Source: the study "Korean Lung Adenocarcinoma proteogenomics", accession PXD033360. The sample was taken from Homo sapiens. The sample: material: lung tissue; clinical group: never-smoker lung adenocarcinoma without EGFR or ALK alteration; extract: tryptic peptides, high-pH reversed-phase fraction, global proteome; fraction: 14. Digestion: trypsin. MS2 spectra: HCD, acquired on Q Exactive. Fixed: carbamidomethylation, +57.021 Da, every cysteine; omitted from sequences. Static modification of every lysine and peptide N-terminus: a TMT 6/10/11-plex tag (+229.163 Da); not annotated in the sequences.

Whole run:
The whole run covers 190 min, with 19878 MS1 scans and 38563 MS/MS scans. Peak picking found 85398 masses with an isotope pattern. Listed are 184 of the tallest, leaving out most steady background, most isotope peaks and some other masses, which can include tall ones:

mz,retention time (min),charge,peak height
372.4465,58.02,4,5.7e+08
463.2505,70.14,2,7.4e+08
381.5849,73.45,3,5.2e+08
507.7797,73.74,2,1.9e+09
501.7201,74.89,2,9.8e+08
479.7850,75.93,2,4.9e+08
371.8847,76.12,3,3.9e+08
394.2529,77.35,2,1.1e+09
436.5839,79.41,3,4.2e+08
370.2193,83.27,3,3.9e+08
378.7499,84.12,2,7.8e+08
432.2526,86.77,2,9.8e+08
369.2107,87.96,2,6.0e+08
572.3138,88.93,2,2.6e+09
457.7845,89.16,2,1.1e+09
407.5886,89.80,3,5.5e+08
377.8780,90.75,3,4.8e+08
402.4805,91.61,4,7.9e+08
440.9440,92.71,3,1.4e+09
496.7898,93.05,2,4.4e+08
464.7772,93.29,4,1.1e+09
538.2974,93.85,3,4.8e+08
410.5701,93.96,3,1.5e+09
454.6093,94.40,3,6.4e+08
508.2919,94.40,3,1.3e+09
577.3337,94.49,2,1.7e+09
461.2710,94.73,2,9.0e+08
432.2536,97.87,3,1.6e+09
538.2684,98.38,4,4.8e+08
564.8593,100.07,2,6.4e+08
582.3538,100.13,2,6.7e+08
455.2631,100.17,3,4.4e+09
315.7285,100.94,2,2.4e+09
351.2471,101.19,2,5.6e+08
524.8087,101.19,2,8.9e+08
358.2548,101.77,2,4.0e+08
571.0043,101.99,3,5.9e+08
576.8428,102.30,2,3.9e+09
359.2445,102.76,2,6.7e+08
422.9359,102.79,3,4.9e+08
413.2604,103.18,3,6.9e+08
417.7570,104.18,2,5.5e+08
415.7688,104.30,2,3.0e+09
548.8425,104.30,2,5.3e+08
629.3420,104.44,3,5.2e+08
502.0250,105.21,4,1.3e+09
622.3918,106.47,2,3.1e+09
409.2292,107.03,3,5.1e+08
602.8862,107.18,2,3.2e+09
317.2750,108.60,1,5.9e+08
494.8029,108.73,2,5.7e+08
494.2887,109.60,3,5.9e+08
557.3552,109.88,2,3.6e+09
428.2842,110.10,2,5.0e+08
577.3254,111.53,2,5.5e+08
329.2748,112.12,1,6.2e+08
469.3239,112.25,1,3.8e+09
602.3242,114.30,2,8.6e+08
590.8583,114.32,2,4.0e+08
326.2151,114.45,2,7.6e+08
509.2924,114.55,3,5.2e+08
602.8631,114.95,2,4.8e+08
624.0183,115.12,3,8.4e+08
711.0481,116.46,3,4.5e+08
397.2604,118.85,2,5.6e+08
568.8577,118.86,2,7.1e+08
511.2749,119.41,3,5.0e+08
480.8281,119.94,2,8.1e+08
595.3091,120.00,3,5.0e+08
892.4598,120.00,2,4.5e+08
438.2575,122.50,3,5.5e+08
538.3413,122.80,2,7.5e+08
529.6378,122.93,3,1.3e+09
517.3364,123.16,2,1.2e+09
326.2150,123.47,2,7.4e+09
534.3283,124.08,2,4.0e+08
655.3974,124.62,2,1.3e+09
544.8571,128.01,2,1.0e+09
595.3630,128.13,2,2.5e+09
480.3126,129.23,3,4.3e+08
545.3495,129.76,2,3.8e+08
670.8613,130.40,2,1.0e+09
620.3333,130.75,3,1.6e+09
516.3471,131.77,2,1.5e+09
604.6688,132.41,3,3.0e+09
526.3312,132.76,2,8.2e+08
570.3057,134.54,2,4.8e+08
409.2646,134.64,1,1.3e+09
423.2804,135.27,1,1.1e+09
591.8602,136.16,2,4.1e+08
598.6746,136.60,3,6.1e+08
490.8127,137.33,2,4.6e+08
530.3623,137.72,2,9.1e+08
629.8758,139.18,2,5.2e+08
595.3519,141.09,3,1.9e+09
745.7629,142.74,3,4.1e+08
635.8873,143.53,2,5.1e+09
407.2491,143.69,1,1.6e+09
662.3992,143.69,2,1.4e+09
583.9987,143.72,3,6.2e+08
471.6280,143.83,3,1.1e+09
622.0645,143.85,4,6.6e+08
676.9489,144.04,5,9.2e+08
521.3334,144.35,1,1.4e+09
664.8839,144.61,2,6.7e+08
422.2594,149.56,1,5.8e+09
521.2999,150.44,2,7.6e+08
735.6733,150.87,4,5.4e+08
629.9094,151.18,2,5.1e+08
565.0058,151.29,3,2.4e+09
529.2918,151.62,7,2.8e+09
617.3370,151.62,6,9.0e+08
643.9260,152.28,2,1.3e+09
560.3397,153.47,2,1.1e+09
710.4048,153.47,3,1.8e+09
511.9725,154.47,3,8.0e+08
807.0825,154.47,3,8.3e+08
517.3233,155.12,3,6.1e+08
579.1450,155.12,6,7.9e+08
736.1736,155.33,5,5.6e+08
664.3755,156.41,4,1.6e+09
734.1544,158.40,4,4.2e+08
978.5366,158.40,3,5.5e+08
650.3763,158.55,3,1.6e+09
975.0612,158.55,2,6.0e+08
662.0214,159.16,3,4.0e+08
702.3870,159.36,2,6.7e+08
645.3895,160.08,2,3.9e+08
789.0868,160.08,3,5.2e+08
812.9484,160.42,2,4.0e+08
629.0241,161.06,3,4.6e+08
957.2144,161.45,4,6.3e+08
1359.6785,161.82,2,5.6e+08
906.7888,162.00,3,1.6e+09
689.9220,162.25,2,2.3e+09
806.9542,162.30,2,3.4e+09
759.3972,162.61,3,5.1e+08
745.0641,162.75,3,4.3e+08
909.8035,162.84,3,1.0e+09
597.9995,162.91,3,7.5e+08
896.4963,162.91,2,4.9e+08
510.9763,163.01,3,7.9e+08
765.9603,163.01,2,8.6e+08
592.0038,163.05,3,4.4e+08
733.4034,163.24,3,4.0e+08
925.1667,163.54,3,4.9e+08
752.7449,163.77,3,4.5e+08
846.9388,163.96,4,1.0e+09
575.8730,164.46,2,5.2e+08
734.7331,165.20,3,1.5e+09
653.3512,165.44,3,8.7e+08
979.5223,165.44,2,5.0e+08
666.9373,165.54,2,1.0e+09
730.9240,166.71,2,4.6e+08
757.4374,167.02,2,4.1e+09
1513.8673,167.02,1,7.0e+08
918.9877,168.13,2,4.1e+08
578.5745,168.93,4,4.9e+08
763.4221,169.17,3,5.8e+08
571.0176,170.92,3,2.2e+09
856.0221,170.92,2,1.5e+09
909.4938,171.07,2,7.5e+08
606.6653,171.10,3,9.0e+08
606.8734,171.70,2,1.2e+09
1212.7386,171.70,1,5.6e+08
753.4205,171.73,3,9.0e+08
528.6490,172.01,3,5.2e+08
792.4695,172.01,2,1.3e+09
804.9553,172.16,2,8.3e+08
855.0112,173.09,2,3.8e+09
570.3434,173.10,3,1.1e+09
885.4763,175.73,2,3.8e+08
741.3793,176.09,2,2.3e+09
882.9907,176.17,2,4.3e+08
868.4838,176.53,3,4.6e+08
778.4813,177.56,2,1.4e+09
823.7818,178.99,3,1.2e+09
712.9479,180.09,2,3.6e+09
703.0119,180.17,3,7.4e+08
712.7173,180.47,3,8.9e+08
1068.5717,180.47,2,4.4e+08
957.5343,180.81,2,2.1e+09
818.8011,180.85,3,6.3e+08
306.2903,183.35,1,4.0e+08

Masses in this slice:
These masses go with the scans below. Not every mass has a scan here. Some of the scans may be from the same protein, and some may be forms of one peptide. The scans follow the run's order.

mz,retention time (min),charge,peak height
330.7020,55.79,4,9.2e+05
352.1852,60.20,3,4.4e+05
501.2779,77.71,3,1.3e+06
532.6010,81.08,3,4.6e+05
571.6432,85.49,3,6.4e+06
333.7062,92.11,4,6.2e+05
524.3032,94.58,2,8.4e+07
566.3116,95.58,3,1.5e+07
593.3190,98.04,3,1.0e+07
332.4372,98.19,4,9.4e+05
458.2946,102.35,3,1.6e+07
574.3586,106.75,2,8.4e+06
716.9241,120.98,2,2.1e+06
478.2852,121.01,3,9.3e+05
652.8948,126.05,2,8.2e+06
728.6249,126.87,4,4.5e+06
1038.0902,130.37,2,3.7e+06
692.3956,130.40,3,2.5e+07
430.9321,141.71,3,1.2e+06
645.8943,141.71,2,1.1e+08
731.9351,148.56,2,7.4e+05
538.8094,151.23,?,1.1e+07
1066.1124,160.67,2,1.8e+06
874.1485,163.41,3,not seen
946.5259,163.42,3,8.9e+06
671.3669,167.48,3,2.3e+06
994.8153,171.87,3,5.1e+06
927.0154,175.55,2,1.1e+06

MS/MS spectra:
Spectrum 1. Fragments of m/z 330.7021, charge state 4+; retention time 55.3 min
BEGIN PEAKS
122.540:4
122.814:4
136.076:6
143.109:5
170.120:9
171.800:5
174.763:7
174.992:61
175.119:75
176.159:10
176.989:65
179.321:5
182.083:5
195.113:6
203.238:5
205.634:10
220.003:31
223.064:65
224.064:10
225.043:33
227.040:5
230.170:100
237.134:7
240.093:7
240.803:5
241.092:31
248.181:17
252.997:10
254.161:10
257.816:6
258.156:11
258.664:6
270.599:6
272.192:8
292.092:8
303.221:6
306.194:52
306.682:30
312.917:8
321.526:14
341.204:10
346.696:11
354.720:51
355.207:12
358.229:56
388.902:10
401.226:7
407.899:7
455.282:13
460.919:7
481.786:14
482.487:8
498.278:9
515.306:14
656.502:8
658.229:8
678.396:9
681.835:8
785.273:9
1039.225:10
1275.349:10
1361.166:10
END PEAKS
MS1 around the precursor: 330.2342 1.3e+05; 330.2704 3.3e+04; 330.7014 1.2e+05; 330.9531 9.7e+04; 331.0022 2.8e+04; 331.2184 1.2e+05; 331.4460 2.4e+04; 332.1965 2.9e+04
Interpretation: QPRPPPSRR
Match confidence: 99%
From: Adipocyte enhancer-binding protein 1 (AEBP1, Q8IUX7)
Matched peaks: 175.12 y1; 515.31 y4; 258.16 y4²⁺; 306.68 y5²⁺; 355.21 y6²⁺; 481.79 y8²⁺; 321.53 y8³⁺; 358.23 b1; 455.28 b2; 306.19 b3²⁺; 354.72 b4²⁺; 401.23 y3-NH3; 498.28 y4-NH3; 346.70 y6-NH3²⁺; 230.17 cleaved tag

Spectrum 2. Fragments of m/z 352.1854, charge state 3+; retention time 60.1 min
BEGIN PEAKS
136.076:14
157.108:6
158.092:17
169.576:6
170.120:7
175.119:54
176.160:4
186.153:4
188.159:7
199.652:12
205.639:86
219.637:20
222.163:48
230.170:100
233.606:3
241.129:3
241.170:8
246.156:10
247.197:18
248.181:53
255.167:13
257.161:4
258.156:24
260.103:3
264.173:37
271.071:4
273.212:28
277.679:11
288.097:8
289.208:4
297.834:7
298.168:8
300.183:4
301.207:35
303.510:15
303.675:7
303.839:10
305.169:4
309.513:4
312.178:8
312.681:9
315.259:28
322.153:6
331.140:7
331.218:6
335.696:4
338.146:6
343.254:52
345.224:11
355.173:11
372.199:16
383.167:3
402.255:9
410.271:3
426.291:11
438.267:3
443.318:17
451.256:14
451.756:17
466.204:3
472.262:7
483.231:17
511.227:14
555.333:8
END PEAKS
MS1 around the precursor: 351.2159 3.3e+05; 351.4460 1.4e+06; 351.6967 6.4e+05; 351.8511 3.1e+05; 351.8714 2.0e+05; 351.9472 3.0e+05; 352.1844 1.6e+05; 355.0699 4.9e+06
Interpretation: no reliable match

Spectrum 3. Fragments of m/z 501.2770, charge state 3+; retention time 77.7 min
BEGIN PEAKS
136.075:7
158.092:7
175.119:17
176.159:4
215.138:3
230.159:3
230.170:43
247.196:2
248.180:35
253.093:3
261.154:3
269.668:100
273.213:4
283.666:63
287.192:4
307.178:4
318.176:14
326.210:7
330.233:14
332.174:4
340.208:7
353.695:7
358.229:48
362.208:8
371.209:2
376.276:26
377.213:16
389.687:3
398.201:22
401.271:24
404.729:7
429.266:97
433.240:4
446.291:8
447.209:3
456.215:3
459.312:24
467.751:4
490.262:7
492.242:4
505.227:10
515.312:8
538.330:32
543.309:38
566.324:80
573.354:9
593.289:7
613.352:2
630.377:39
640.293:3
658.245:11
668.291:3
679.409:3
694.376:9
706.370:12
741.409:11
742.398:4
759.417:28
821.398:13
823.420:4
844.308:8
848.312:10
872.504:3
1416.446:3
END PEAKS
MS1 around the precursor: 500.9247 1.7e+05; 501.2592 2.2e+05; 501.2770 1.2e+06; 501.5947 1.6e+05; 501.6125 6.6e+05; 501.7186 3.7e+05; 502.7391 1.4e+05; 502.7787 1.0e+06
Interpretation: QAHIEGNM[Oxidation]K
Match confidence: 99%
From: GDP-mannose 4,6 dehydratase (GMDS, O60547)
Matched peaks: 376.28 y1; 694.38 y4; 823.42 y5; 358.23 b1; 429.27 b2; 566.32 b3; 283.67 b3²⁺; 679.41 b4; 340.21 b4²⁺; 404.73 b5²⁺; 433.24 b6²⁺; 490.26 b7²⁺; 459.31 y2-CH4SO; 573.35 y3-CH4SO; 630.38 y4-CH4SO; 759.42 y5-CH4SO; 872.50 y6-CH4SO; 330.23 a1; 401.27 a2; 538.33 a3; 230.17 cleaved tag

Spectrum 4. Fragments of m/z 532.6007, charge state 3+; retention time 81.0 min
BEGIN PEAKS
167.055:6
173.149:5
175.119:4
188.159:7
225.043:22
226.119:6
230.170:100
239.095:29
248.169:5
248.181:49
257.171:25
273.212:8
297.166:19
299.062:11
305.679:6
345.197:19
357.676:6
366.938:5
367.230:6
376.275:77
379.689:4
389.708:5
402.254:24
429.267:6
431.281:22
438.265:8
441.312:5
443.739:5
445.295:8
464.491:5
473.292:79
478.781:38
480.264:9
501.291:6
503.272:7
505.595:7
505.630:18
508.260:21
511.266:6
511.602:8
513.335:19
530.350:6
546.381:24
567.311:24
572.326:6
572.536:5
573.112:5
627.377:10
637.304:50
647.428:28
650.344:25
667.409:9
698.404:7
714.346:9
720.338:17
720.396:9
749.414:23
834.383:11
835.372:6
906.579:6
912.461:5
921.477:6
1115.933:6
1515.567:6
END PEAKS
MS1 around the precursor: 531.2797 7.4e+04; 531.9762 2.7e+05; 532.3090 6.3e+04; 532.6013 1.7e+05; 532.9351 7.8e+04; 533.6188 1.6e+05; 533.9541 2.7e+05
Interpretation: DYEM[Oxidation]NANHK
Match confidence: 99%
From: SAFB-like transcription modulator (SLTM, Q9NWH9)
Matched peaks: 376.28 y1; 513.34 y2; 257.17 y2²⁺; 627.38 y3; 345.20 b1; 508.26 b2; 637.30 b3; 305.68 y3-NH3²⁺; 720.34 b4-CH4SO; 834.38 b5-CH4SO; 480.26 a2; 511.27 parent-CH4SO³⁺; 230.17 cleaved tag; 511.60 parent-CH4SO³⁺ 13C

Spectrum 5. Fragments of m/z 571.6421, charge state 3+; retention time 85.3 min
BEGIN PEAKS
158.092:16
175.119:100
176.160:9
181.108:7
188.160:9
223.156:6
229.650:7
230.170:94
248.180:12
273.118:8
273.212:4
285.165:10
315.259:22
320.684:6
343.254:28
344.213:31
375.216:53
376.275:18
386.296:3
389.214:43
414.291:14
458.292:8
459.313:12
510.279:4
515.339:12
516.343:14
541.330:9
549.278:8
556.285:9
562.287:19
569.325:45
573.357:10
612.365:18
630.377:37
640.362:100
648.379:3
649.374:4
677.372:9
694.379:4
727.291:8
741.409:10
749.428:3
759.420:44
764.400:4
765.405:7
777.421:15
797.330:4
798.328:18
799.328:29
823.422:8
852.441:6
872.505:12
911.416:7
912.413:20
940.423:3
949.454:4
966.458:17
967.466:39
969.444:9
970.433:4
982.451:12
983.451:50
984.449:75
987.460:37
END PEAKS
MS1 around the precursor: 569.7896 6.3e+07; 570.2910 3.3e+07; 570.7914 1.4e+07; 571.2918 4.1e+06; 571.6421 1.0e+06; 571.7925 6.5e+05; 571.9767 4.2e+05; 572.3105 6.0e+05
Against scan 3, this peptide measures about 211.10 Da heavier. Shared peaks include scan 3's y1, y4 and y5. Moved by the same mass, divided by the ion's charge: that scan's b1 to 569.33 (b3 here), b2 to 640.36 (b4 here), b3 to 777.42 (b5 here), b3²⁺ to 389.21 (b5²⁺ here), b5²⁺ to 510.28 (b7²⁺ here).
Interpretation: NPQAHIEGNM[Oxidation]K
Match confidence: 99%
From: GDP-mannose 4,6 dehydratase (GMDS, O60547)
Matched peaks: 376.28 y1; 694.38 y4; 823.42 y5; 344.21 b1; 569.33 b3; 640.36 b4; 777.42 b5; 389.21 b5²⁺; 510.28 b7²⁺; 459.31 y2-CH4SO; 573.36 y3-CH4SO; 630.38 y4-CH4SO; 759.42 y5-CH4SO; 872.51 y6-CH4SO; 541.33 a3; 612.37 a4; 749.43 a5; 230.17 cleaved tag

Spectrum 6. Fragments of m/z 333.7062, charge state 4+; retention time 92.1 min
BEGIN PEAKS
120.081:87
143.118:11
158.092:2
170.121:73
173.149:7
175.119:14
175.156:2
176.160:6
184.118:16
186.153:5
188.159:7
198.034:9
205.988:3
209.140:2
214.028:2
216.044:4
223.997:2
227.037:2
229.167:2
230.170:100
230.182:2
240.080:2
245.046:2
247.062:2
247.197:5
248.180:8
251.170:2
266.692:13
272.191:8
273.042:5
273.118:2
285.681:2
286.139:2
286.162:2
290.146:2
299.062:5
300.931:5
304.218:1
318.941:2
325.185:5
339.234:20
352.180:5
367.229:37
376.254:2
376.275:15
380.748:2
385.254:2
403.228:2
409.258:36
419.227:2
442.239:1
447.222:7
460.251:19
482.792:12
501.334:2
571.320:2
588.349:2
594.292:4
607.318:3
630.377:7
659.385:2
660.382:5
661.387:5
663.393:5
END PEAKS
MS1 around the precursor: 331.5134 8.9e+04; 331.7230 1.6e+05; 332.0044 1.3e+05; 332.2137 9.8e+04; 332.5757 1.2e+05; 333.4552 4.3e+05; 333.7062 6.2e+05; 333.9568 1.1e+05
Interpretation: HFGIDRK selected as M+1
Match confidence: 98%
From: Dedicator of cytokinesis protein 11 (DOCK11, Q5JSL3)
Matched peaks: 376.28 y1; 266.69 y2²⁺; 380.75 y4²⁺; 409.26 y5²⁺; 482.79 y6²⁺; 367.23 b1; 184.12 b1²⁺; 571.32 b3; 286.16 b3²⁺; 630.38 y3-NH3; 339.23 a1; 286.14 internal GID; 442.24 internal GIDR; 120.08 immonium F; 230.17 cleaved tag

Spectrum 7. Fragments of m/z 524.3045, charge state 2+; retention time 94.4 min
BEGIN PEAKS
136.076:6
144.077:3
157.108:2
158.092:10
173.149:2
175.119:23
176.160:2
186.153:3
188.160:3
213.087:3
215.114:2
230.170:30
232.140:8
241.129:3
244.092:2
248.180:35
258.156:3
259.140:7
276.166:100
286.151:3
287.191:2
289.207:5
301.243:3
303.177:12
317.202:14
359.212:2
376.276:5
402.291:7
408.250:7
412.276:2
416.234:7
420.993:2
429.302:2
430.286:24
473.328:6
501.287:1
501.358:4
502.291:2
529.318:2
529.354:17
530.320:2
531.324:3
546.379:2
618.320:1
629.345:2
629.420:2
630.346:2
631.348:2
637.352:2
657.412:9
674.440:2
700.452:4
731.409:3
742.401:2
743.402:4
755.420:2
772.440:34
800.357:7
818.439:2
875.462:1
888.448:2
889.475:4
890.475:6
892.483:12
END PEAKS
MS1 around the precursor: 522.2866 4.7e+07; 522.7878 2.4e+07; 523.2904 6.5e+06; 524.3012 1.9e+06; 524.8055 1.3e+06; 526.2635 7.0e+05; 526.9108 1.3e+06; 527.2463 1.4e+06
Interpretation: SLVQDTR
Match confidence: 98%
From: Adipocyte enhancer-binding protein 1 (AEBP1, Q8IUX7)
Matched peaks: 175.12 y1; 276.17 y2; 618.32 y5; 731.41 y6; 317.20 b1; 430.29 b2; 529.35 b3; 657.41 b4; 772.44 b5; 157.11 y1-H2O; 158.09 y1-NH3; 258.16 y2-H2O; 259.14 y2-NH3; 412.28 b2-H2O; 755.42 b5-NH3; 289.21 a1; 402.29 a2; 501.36 a3; 629.42 a4; 244.09 internal QD; 230.17 cleaved tag

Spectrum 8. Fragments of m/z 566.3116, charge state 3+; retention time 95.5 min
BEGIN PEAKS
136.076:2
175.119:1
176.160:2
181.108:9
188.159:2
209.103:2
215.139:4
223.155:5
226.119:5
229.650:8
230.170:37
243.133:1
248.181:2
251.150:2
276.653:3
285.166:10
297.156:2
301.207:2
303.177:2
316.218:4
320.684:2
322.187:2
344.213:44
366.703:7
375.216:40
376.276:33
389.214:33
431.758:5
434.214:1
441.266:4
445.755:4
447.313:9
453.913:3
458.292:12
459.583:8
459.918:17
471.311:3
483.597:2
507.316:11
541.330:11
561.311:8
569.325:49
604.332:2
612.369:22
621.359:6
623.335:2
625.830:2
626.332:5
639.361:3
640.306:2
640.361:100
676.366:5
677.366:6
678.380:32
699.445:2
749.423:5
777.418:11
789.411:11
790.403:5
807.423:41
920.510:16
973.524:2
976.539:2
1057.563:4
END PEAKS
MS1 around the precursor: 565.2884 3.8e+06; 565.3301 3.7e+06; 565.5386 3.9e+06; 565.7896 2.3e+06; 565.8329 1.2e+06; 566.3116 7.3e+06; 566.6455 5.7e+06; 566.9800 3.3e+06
Compared with scan 5, this peptide measures about 15.99 Da lighter. The peaks in common include that scan's b1, b3, b4, b5, b5²⁺ and y1. Shifted by that mass: scan 5's y4 to 678.38, y5 to 807.42.
Interpretation: NPQAHIEGNMK
Match confidence: 99%
From: GDP-mannose 4,6 dehydratase (GMDS, O60547)
Matched peaks: 376.28 y1; 507.32 y2; 621.36 y3; 678.38 y4; 807.42 y5; 920.51 y6; 1057.56 y7; 677.37 y10²⁺; 344.21 b1; 441.27 b2; 569.33 b3; 640.36 b4; 777.42 b5; 389.21 b5²⁺; 445.76 b6²⁺; 604.33 y3-NH3; 789.41 y5-H2O; 790.40 y5-NH3; 623.34 b4-NH3; 316.22 a1; 541.33 a3; 612.37 a4; 749.42 a5; 181.11 internal AH-CO; 209.10 internal AH; 215.14 internal IE-CO; 223.16 internal HI-CO; 226.12 internal PQ; 243.13 internal IE; 251.15 internal HI; 297.16 internal PQA; 322.19 internal AHI; 434.21 internal PQAH; 230.17 cleaved tag

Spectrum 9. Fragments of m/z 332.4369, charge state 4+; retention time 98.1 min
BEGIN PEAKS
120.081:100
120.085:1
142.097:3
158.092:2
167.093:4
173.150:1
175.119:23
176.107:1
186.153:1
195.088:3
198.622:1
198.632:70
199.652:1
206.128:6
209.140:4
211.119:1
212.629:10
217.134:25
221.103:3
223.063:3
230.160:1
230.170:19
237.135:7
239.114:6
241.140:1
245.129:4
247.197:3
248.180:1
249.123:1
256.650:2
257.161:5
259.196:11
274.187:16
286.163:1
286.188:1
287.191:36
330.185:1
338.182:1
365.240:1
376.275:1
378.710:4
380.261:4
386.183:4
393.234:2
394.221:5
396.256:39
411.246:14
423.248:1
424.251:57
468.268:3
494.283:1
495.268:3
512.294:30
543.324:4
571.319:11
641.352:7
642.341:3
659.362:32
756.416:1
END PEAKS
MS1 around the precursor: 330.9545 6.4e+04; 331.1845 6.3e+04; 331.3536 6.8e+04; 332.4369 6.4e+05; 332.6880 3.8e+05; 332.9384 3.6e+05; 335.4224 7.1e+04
Interpretation: GHFPFTHVR
Match confidence: 99%
From: Adapter molecule crk (CRK, P46108)
Matched peaks: 175.12 y1; 274.19 y2; 411.25 y3; 206.13 y3²⁺; 512.29 y4; 256.65 y4²⁺; 659.36 y5; 330.19 y5²⁺; 756.42 y6; 378.71 y6²⁺; 287.19 b1; 424.25 b2; 212.63 b2²⁺; 571.32 b3; 286.16 b3²⁺; 158.09 y1-NH3; 257.16 y2-NH3; 393.23 y3-H2O; 394.22 y3-NH3; 494.28 y4-H2O; 495.27 y4-NH3; 641.35 y5-H2O; 642.34 y5-NH3; 259.20 a1; 396.26 a2; 543.32 a3; 209.14 internal HV-CO; 211.12 internal TH-CO; 217.13 internal FP-CO; 221.10 internal TH-H2O; 237.14 internal HV; 239.11 internal TH; 245.13 internal FP; 249.12 internal FT; 338.18 internal THV; 386.18 internal FTH; 120.08 immonium F; 230.17 cleaved tag

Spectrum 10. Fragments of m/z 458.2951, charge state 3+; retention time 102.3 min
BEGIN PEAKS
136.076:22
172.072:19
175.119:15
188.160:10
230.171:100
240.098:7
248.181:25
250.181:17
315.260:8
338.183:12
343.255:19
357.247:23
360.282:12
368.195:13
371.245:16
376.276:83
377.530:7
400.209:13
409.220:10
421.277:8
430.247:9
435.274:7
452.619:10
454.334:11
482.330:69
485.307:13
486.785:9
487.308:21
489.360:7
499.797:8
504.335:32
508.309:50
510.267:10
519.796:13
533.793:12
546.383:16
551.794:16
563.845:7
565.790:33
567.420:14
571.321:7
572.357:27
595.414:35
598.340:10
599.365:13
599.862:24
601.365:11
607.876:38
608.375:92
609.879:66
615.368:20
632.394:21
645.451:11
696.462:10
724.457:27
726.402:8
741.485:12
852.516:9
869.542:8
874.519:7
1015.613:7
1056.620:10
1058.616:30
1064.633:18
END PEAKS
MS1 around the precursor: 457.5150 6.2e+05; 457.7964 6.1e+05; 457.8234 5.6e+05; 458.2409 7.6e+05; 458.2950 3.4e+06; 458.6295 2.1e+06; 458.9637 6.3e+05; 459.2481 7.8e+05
Interpretation: LRLEQQK
Match confidence: 99%
From: Golgi resident protein GCP60 (ACBD3, Q9H3P7)
Matched peaks: 376.28 y1; 504.34 y2; 632.39 y3; 874.52 y5; 343.26 b1; 250.18 b2²⁺; 741.49 b4; 371.25 b4²⁺; 869.54 b5; 435.27 b5²⁺; 487.31 y2-NH3; 615.37 y3-NH3; 482.33 b2-NH3; 595.41 b3-NH3; 724.46 b4-NH3; 852.52 b5-NH3; 315.26 a1; 452.62 parent-NH3³⁺; 230.17 cleaved tag

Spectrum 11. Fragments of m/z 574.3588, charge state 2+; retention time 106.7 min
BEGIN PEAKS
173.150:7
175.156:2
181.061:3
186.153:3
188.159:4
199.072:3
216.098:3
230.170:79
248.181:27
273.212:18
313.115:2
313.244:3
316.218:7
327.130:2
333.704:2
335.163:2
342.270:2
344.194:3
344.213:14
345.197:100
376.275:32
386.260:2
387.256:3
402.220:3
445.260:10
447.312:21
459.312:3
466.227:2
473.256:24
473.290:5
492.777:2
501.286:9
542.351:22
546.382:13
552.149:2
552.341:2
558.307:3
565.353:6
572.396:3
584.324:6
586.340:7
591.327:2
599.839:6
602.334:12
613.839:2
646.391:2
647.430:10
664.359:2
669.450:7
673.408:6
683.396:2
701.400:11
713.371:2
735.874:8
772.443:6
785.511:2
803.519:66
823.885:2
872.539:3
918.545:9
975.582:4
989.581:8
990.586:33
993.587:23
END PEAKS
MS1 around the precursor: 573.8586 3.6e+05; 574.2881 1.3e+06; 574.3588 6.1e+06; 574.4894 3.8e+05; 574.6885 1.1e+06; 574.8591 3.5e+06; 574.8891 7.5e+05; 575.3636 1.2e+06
Interpretation: DGVTVAK
Match confidence: 99%
From: 60 kDa heat shock protein, mitochondrial (HSPD1, P10809)
Matched peaks: 376.28 y1; 447.31 y2; 546.38 y3; 647.43 y4; 803.52 y6; 345.20 b1; 402.22 b2; 501.29 b3; 602.33 b4; 701.40 b5; 772.44 b6; 785.51 y6-H2O; 584.32 b4-H2O; 683.40 b5-H2O; 473.29 a3; 673.41 a5; 565.35 parent-H2O²⁺; 230.17 cleaved tag

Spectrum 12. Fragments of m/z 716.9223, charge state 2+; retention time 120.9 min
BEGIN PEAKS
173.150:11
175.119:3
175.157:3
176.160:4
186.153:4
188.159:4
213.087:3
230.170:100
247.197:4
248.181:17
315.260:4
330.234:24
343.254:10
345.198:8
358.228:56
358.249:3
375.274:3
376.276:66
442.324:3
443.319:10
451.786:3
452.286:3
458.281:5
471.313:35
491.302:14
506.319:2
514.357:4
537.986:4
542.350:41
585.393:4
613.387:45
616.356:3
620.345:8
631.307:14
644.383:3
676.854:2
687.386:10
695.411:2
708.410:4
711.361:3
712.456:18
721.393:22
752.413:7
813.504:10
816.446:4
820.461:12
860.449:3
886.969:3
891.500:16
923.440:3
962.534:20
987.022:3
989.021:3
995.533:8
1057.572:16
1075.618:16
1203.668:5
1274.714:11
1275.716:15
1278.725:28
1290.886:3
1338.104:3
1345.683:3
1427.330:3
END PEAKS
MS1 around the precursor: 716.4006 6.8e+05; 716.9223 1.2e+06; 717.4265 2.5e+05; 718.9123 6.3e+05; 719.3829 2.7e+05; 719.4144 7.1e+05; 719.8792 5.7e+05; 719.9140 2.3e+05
Interpretation: QLAAVTEDK
Match confidence: 99%
From: Interleukin enhancer-binding factor 3 (ILF3, Q12906)
Matched peaks: 376.28 y1; 491.30 y2; 620.35 y3; 721.39 y4; 820.46 y5; 891.50 y6; 962.53 y7; 1075.62 y8; 358.23 b1; 471.31 b2; 542.35 b3; 613.39 b4; 712.46 b5; 813.50 b6; 1057.57 b8; 330.23 a1; 443.32 a2; 514.36 a3; 585.39 a4; 708.41 parent-NH3²⁺; 230.17 cleaved tag

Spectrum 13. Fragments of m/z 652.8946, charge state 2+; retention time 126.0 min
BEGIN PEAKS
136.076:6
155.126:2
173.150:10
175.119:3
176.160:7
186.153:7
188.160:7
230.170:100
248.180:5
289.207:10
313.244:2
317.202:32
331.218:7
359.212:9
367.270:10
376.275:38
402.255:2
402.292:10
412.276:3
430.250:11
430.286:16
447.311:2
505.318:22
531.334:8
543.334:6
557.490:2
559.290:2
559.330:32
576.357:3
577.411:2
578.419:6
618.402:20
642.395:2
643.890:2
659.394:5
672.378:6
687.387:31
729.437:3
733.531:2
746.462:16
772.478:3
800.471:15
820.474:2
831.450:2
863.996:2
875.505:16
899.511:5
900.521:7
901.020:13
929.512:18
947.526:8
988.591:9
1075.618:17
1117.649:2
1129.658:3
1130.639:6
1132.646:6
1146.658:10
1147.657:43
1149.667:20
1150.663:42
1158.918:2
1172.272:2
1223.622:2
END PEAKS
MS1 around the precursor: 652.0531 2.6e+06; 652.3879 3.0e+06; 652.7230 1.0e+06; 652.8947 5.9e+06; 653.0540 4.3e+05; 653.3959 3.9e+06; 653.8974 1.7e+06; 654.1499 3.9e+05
Interpretation: SIEQLEK
Match confidence: 99%
From: Glycerol-3-phosphate dehydrogenase [NAD(+)], cytoplasmic (GPD1, P21695)
Matched peaks: 376.28 y1; 505.32 y2; 618.40 y3; 746.46 y4; 875.51 y5; 988.59 y6; 317.20 b1; 430.29 b2; 559.33 b3; 687.39 b4; 800.47 b5; 929.51 b6; 729.44 y4-NH3; 412.28 b2-H2O; 289.21 a1; 402.29 a2; 531.33 a3; 659.39 a4; 772.48 a5; 643.89 parent-H2O²⁺; 230.17 cleaved tag

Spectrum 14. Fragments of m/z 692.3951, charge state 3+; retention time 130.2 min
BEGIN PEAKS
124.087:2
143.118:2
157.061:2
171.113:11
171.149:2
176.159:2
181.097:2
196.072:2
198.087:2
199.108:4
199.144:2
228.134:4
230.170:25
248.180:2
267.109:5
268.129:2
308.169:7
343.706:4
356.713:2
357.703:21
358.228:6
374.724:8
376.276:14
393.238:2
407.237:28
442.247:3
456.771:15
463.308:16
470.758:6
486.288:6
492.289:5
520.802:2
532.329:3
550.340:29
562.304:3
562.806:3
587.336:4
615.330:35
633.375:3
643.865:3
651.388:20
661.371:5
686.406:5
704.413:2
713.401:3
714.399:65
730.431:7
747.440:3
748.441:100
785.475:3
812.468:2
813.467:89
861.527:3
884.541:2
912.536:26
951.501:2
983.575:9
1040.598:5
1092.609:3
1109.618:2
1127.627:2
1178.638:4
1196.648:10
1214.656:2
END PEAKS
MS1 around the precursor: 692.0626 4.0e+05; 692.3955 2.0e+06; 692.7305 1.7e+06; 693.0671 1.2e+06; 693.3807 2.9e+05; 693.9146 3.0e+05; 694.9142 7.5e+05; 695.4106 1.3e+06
Interpretation: QQEVVVAGSSLPTSSK
Match confidence: 99%
From: Golgi resident protein GCP60 (ACBD3, Q9H3P7)
Matched peaks: 376.28 y1; 463.31 y2; 550.34 y3; 651.39 y4; 748.44 y5; 374.72 y5²⁺; 861.53 y6; 1092.61 y9; 358.23 b1; 486.29 b2; 615.33 b3; 714.40 b4; 813.47 b5; 912.54 b6; 983.58 b7; 1040.60 b8; 1127.63 b9; 1214.66 b10; 532.33 y3-H2O; 633.38 y4-H2O; 730.43 y5-H2O; 1109.62 b9-H2O; 1196.65 b10-H2O; 587.34 a3; 686.41 a4; 785.48 a5; 884.54 a6; 143.12 internal VA-CO; 171.11 internal VA; 171.15 internal VV-CO; 181.10 internal PT-H2O; 199.11 internal PT; 199.14 internal VV; 228.13 internal VAG; 230.17 cleaved tag

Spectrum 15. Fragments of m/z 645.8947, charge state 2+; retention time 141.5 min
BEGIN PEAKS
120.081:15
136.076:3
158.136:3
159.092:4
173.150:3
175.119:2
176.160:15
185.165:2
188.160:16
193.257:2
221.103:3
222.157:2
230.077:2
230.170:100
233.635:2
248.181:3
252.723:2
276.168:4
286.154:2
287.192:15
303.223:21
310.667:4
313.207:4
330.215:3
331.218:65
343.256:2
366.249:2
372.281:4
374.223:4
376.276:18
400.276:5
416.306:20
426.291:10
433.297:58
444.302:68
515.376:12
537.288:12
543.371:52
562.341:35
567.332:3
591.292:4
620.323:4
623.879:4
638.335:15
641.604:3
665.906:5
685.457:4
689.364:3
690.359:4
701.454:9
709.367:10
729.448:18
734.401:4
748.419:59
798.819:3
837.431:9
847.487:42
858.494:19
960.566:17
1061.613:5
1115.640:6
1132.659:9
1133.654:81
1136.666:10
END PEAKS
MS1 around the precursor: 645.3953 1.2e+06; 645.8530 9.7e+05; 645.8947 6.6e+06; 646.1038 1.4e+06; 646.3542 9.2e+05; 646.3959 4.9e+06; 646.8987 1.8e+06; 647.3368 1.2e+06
Interpretation: TIVWEGK
Match confidence: 99%
From: GDP-mannose 4,6 dehydratase (GMDS, O60547)
Matched peaks: 376.28 y1; 433.30 y2; 562.34 y3; 748.42 y4; 847.49 y5; 960.57 y6; 331.22 b1; 444.30 b2; 543.37 b3; 729.45 b4; 858.49 b5; 426.29 b2-H2O; 303.22 a1; 416.31 a2; 515.38 a3; 701.45 a4; 286.15 internal VW; 159.09 immonium W; 230.17 cleaved tag
Probable second peptide in the scan: GSYTAQFEHTILLRPTCK (4+), giving 374.22 b2; 537.29 b3; 638.34 b4; 709.37 b5; 734.40 y4; 837.43 b6

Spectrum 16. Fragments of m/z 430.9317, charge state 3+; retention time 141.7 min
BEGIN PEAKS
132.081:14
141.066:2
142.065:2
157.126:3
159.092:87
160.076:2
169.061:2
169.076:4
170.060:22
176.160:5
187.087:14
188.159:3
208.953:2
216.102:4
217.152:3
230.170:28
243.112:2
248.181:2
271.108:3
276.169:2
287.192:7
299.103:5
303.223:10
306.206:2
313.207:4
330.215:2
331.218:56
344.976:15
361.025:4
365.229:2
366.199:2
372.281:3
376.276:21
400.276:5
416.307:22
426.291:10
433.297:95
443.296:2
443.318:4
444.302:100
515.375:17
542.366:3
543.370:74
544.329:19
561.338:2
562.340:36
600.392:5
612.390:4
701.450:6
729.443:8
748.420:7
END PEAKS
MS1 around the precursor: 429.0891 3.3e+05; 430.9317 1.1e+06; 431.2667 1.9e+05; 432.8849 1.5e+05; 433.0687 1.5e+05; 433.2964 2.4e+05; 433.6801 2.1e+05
The same neutral mass as scan 15, at another charge and at about the same time. Shared peaks include scan 15's b1, b2, b3, b4, y1, y2, y3 and y4.
Interpretation: TIVWEGK
Match confidence: 99%
From: GDP-mannose 4,6 dehydratase (GMDS, O60547)
Matched peaks: 376.28 y1; 433.30 y2; 217.15 y2²⁺; 562.34 y3; 748.42 y4; 331.22 b1; 444.30 b2; 543.37 b3; 729.44 b4; 544.33 y3-H2O; 366.20 y4-NH3²⁺; 426.29 b2-H2O; 303.22 a1; 416.31 a2; 515.38 a3; 701.45 a4; 159.09 immonium W; 230.17 cleaved tag

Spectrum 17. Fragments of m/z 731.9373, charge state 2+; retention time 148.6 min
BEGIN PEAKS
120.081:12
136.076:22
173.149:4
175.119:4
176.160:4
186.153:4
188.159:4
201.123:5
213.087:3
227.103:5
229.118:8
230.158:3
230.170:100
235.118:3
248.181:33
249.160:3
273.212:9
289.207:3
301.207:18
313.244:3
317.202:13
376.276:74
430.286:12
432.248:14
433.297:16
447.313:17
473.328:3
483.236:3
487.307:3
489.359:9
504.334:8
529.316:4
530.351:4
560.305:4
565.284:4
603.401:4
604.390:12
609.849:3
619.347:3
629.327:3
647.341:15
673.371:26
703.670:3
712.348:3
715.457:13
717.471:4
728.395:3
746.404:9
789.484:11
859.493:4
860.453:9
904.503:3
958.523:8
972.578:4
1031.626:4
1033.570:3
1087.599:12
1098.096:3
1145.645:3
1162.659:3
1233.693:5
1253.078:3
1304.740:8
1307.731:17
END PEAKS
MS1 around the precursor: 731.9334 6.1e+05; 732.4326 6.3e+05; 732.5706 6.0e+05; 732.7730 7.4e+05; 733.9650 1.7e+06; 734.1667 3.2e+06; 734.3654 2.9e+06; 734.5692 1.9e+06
Interpretation: AMAGSVLLDK
Match confidence: 99%
From: Cytoplasmic FMR1-interacting protein 2 (CYFIP2, Q96F07)
Matched peaks: 376.28 y1; 604.39 y3; 717.47 y4; 1031.63 y8; 1162.66 y9; 301.21 b1; 432.25 b2; 560.31 b4; 647.34 b5; 746.40 b6; 859.49 b7; 972.58 b8; 1087.60 b9; 1145.65 y9-NH3; 629.33 b5-H2O; 728.40 b6-H2O; 273.21 a1; 619.35 a5; 230.17 cleaved tag

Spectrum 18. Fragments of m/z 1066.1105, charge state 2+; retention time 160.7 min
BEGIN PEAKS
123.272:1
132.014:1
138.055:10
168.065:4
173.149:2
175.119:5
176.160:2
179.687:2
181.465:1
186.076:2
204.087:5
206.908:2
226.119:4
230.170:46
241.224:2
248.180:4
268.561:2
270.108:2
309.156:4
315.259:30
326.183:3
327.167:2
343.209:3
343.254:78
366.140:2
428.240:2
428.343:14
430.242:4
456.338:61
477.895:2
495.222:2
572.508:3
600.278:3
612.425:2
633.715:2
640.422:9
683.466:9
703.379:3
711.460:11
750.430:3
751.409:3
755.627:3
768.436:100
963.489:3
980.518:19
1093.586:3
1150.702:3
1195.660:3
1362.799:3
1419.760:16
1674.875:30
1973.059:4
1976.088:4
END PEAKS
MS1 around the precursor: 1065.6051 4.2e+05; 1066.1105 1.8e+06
Interpretation: unassigned

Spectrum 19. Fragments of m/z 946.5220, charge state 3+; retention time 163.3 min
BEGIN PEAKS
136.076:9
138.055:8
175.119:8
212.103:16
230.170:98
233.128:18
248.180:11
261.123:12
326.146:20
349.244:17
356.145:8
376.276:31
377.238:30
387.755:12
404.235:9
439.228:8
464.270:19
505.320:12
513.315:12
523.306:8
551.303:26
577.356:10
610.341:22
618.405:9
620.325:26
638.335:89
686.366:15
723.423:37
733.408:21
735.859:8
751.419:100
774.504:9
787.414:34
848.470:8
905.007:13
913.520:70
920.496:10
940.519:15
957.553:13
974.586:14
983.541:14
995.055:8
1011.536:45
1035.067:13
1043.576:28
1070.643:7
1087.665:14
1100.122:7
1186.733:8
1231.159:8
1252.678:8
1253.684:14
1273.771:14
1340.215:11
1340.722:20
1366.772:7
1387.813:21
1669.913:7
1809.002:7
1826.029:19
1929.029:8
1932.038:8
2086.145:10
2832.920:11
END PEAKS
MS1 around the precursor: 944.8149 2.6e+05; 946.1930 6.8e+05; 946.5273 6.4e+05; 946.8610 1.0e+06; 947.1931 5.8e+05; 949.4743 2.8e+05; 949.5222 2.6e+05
Interpretation: FSSSLPYPNNLNSVLAERLEK selected as M+1
Match confidence: 99%
From: Inhibitor of nuclear factor kappa-B kinase subunit beta (IKBKB, O14920)
Matched peaks: 376.28 y1; 505.32 y2; 618.41 y3; 774.50 y4; 387.76 y4²⁺; 974.59 y6; 1087.67 y7; 1186.73 y8; 1273.77 y9; 1387.81 y10; 1826.03 y14; 913.52 y14²⁺; 995.06 y15²⁺; 2086.15 y16; 1043.58 y16²⁺; 1100.12 y17²⁺; 377.24 b1; 464.27 b2; 551.30 b3; 638.34 b4; 751.42 b5; 848.47 b6; 1011.54 b7; 1231.16 b20²⁺; 957.55 y6-NH3; 1070.64 y7-NH3; 1809.00 y14-NH3; 905.01 y14-NH3²⁺; 1035.07 y16-NH3²⁺; 620.33 b4-H2O; 733.41 b5-H2O; 349.24 a1; 523.31 a3; 610.34 a4; 723.42 a5; 983.54 a7; 940.52 parent-NH3³⁺; 212.10 internal PN; 233.13 internal PY-CO; 261.12 internal PY; 326.15 internal PNN; 439.23 internal PNNL; 136.08 immonium Y; 230.17 cleaved tag

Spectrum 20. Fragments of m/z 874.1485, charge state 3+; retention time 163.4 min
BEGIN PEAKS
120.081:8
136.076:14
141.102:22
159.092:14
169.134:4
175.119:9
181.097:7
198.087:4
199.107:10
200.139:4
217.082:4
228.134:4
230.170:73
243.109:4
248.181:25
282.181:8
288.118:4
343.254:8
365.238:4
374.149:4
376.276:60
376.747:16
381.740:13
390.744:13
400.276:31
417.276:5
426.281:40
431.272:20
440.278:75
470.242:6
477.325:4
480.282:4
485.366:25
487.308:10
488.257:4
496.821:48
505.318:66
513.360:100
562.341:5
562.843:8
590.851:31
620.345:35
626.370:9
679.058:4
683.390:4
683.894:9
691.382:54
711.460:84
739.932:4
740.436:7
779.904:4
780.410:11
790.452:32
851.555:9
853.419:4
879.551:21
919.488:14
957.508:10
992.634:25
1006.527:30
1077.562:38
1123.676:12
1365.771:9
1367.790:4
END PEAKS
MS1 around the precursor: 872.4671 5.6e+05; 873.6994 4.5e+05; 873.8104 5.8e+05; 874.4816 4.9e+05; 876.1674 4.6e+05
Interpretation: LGIPM[Oxidation]SVLMGANIASEVADEK selected as M+1
Match confidence: 60%
Next best: LGIPMSVLM[Oxidation]GANIASEVADEK selected as M+1 - 25%; anything else - 15%
From: Glycerol-3-phosphate dehydrogenase [NAD(+)], cytoplasmic (GPD1, P21695)
Matched peaks for the leading candidate: 376.28 y1; 505.32 y2; 620.35 y3; 691.38 y4; 790.45 y5; 919.49 y6; 1006.53 y7; 1077.56 y8; 343.25 b1; 400.28 b2; 513.36 b3; 487.31 y2-H2O; 879.55 b7-CH4SO; 992.63 b8-CH4SO; 1123.68 b9-CH4SO; 1365.77 b12-CH4SO; 485.37 a3; 200.14 internal NI-CO; 217.08 internal SE; 228.13 internal NI; 243.11 internal GAN; 288.12 internal ASE; 374.15 internal MGAN; 230.17 cleaved tag

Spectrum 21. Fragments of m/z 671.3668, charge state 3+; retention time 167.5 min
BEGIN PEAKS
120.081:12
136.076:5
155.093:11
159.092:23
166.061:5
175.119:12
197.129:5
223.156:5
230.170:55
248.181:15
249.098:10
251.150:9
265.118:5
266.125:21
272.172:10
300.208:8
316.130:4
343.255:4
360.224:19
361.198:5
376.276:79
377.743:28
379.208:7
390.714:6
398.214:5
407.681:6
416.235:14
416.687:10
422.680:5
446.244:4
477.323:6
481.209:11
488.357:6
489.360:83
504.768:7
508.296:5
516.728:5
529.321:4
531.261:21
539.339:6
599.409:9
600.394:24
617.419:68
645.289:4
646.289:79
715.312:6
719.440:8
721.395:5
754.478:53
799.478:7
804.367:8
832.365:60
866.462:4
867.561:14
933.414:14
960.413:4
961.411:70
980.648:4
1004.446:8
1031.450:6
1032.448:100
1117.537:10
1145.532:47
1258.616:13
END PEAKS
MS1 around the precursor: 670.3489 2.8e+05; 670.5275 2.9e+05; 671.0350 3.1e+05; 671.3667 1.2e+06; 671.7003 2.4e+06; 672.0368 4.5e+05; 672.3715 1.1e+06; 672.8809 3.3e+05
Interpretation: ADDDWEALIHQLK
Match confidence: 99%
From: Leucyl-cystinyl aminopeptidase (LNPEP, Q9UIQ6)
Matched peaks: 376.28 y1; 489.36 y2; 617.42 y3; 754.48 y4; 377.74 y4²⁺; 867.56 y5; 980.65 y6; 416.24 b2; 531.26 b3; 646.29 b4; 832.37 b5; 961.41 b6; 1032.45 b7; 1145.53 b8; 1258.62 b9; 599.41 y3-H2O; 600.39 y3-NH3; 933.41 a6; 1117.54 a8; 223.16 internal IH-CO; 251.15 internal IH; 266.13 internal HQ; 316.13 internal WE; 379.21 internal IHQ; 159.09 immonium W; 230.17 cleaved tag

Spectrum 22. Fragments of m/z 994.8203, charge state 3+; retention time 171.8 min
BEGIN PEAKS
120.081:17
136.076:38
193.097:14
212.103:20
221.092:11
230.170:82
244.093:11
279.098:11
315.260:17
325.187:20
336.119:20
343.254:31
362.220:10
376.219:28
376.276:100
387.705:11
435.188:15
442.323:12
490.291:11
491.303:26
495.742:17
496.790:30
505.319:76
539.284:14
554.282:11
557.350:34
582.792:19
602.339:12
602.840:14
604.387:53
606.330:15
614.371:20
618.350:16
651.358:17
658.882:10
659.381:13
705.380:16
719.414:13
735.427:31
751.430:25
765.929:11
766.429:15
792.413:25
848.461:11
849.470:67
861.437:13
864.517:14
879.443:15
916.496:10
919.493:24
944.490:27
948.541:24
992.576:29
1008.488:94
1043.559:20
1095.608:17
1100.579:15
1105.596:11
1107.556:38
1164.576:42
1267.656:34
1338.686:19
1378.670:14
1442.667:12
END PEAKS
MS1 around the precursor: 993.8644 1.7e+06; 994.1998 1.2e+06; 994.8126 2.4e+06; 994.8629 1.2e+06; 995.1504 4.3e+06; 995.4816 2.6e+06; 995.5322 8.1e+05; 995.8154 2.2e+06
Interpretation: IM[Oxidation]QSSSEVGYDAMAGDFVNMVEK
Match confidence: 90%
From: 60 kDa heat shock protein, mitochondrial (HSPD1, P10809)
Matched peaks: 376.28 y1; 505.32 y2; 604.39 y3; 735.43 y4; 849.47 y5; 948.54 y6; 1095.61 y7; 1267.66 y9; 1338.69 y10; 343.25 b1; 490.29 b2; 618.35 b3; 705.38 b4; 792.41 b5; 879.44 b6; 1008.49 b7; 1107.56 b8; 1164.58 b9; 1442.67 b11; 861.44 b6-H2O; 944.49 b7-CH4SO; 1043.56 b8-CH4SO; 1100.58 b9-CH4SO; 1378.67 b11-CH4SO; 315.26 a1; 193.10 internal GY-CO; 221.09 internal GY; 244.09 internal AGD; 279.10 internal YD; 336.12 internal GYD; 435.19 internal VGYD; 120.08 immonium F; 136.08 immonium Y; 230.17 cleaved tag

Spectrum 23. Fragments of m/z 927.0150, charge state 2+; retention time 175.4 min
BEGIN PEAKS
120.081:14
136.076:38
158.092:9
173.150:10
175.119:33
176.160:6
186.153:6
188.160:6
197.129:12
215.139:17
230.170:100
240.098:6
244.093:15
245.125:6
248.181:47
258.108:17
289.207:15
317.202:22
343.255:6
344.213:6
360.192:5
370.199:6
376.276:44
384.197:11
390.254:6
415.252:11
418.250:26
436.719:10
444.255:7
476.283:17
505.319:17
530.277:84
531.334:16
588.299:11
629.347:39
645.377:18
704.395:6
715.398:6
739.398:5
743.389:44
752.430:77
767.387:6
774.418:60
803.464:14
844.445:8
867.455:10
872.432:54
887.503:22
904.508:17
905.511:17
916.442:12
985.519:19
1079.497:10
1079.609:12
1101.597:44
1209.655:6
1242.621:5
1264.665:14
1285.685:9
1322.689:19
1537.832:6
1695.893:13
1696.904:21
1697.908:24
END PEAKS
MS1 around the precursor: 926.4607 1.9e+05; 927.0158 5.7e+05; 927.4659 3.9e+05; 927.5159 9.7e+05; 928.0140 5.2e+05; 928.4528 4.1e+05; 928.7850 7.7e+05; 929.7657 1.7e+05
Interpretation: STLNELVDYITISR
Match confidence: 99%
From: Serine/threonine-protein phosphatase 2A 56 kDa regulatory subunit epsilon isoform (PPP2R5E, Q16537)
Matched peaks: 175.12 y1; 476.28 y4; 752.43 y6; 867.46 y7; 1079.61 y9; 1322.69 y11; 317.20 b1; 418.25 b2; 531.33 b3; 645.38 b4; 774.42 b5; 887.50 b6; 1101.60 b8; 1264.67 b9; 158.09 y1-NH3; 245.13 y2-NH3; 289.21 a1; 390.25 a2; 415.25 internal ITIS; 136.08 immonium Y; 230.17 cleaved tag

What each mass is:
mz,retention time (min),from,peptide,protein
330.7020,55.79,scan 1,QPRPPPSRR,AEBP1
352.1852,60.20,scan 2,unknown,-
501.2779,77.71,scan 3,QAHIEGNM[Oxidation]K,GMDS
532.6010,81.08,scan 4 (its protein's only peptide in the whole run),DYEM[Oxidation]NANHK,SLTM (rests on one peptide)
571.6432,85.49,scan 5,NPQAHIEGNM[Oxidation]K,GMDS
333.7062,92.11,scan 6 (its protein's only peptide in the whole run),HFGIDRK selected as M+1,DOCK11 (rests on one peptide)
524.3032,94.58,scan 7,SLVQDTR,AEBP1
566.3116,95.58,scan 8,NPQAHIEGNMK,GMDS
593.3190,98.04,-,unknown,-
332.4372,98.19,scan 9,GHFPFTHVR,CRK
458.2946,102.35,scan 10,LRLEQQK,ACBD3
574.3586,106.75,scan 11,DGVTVAK,HSPD1
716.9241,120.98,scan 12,QLAAVTEDK,ILF3
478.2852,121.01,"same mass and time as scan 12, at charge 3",QLAAVTEDK,ILF3
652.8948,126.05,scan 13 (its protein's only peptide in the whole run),SIEQLEK,GPD1 (rests on one peptide)
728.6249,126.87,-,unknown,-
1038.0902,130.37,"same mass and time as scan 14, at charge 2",QQEVVVAGSSLPTSSK,ACBD3
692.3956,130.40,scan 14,QQEVVVAGSSLPTSSK,ACBD3
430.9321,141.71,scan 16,TIVWEGK,GMDS
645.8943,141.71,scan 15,TIVWEGK,GMDS
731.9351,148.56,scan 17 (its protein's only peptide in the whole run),AMAGSVLLDK,CYFIP2 (rests on one peptide)
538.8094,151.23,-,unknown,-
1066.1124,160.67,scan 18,unknown,-
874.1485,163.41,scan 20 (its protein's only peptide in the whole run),LGIPM[Oxidation]SVLMGANIASEVADEK selected as M+1 (site uncertain),GPD1 (rests on one peptide)
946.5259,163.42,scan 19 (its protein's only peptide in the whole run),FSSSLPYPNNLNSVLAERLEK selected as M+1,IKBKB (rests on one peptide)
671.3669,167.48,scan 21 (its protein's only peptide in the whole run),ADDDWEALIHQLK,LNPEP (rests on one peptide)
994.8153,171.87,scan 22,IM[Oxidation]QSSSEVGYDAMAGDFVNMVEK,HSPD1
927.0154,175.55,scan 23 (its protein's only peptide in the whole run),STLNELVDYITISR,PPP2R5E (rests on one peptide)

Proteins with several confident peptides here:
- Scans 1 and 7: 2 peptides of Adipocyte enhancer-binding protein 1 (AEBP1, Q8IUX7). These scans cover residues 255-263 and 655-661 of its 1158 residues.
- Scans 3, 5, 8, 15 and 16: 3 peptides of GDP-mannose 4,6 dehydratase (GMDS, O60547). These scans cover residues 71-81 and 295-301 of its 372 residues.
- Scans 10 and 14: 2 peptides of Golgi resident protein GCP60 (ACBD3, Q9H3P7). These scans cover residues 237-243 and 307-322 of its 528 residues.
- Scans 11 and 22: 2 peptides of 60 kDa heat shock protein, mitochondrial (HSPD1, P10809). These scans cover residues 76-82 and 494-516 of its 573 residues.
- Scans 13 and 20: 2 peptides of Glycerol-3-phosphate dehydrogenase [NAD(+)], cytoplasmic (GPD1, P21695). These scans cover residues 140-160 and 283-289 of its 349 residues.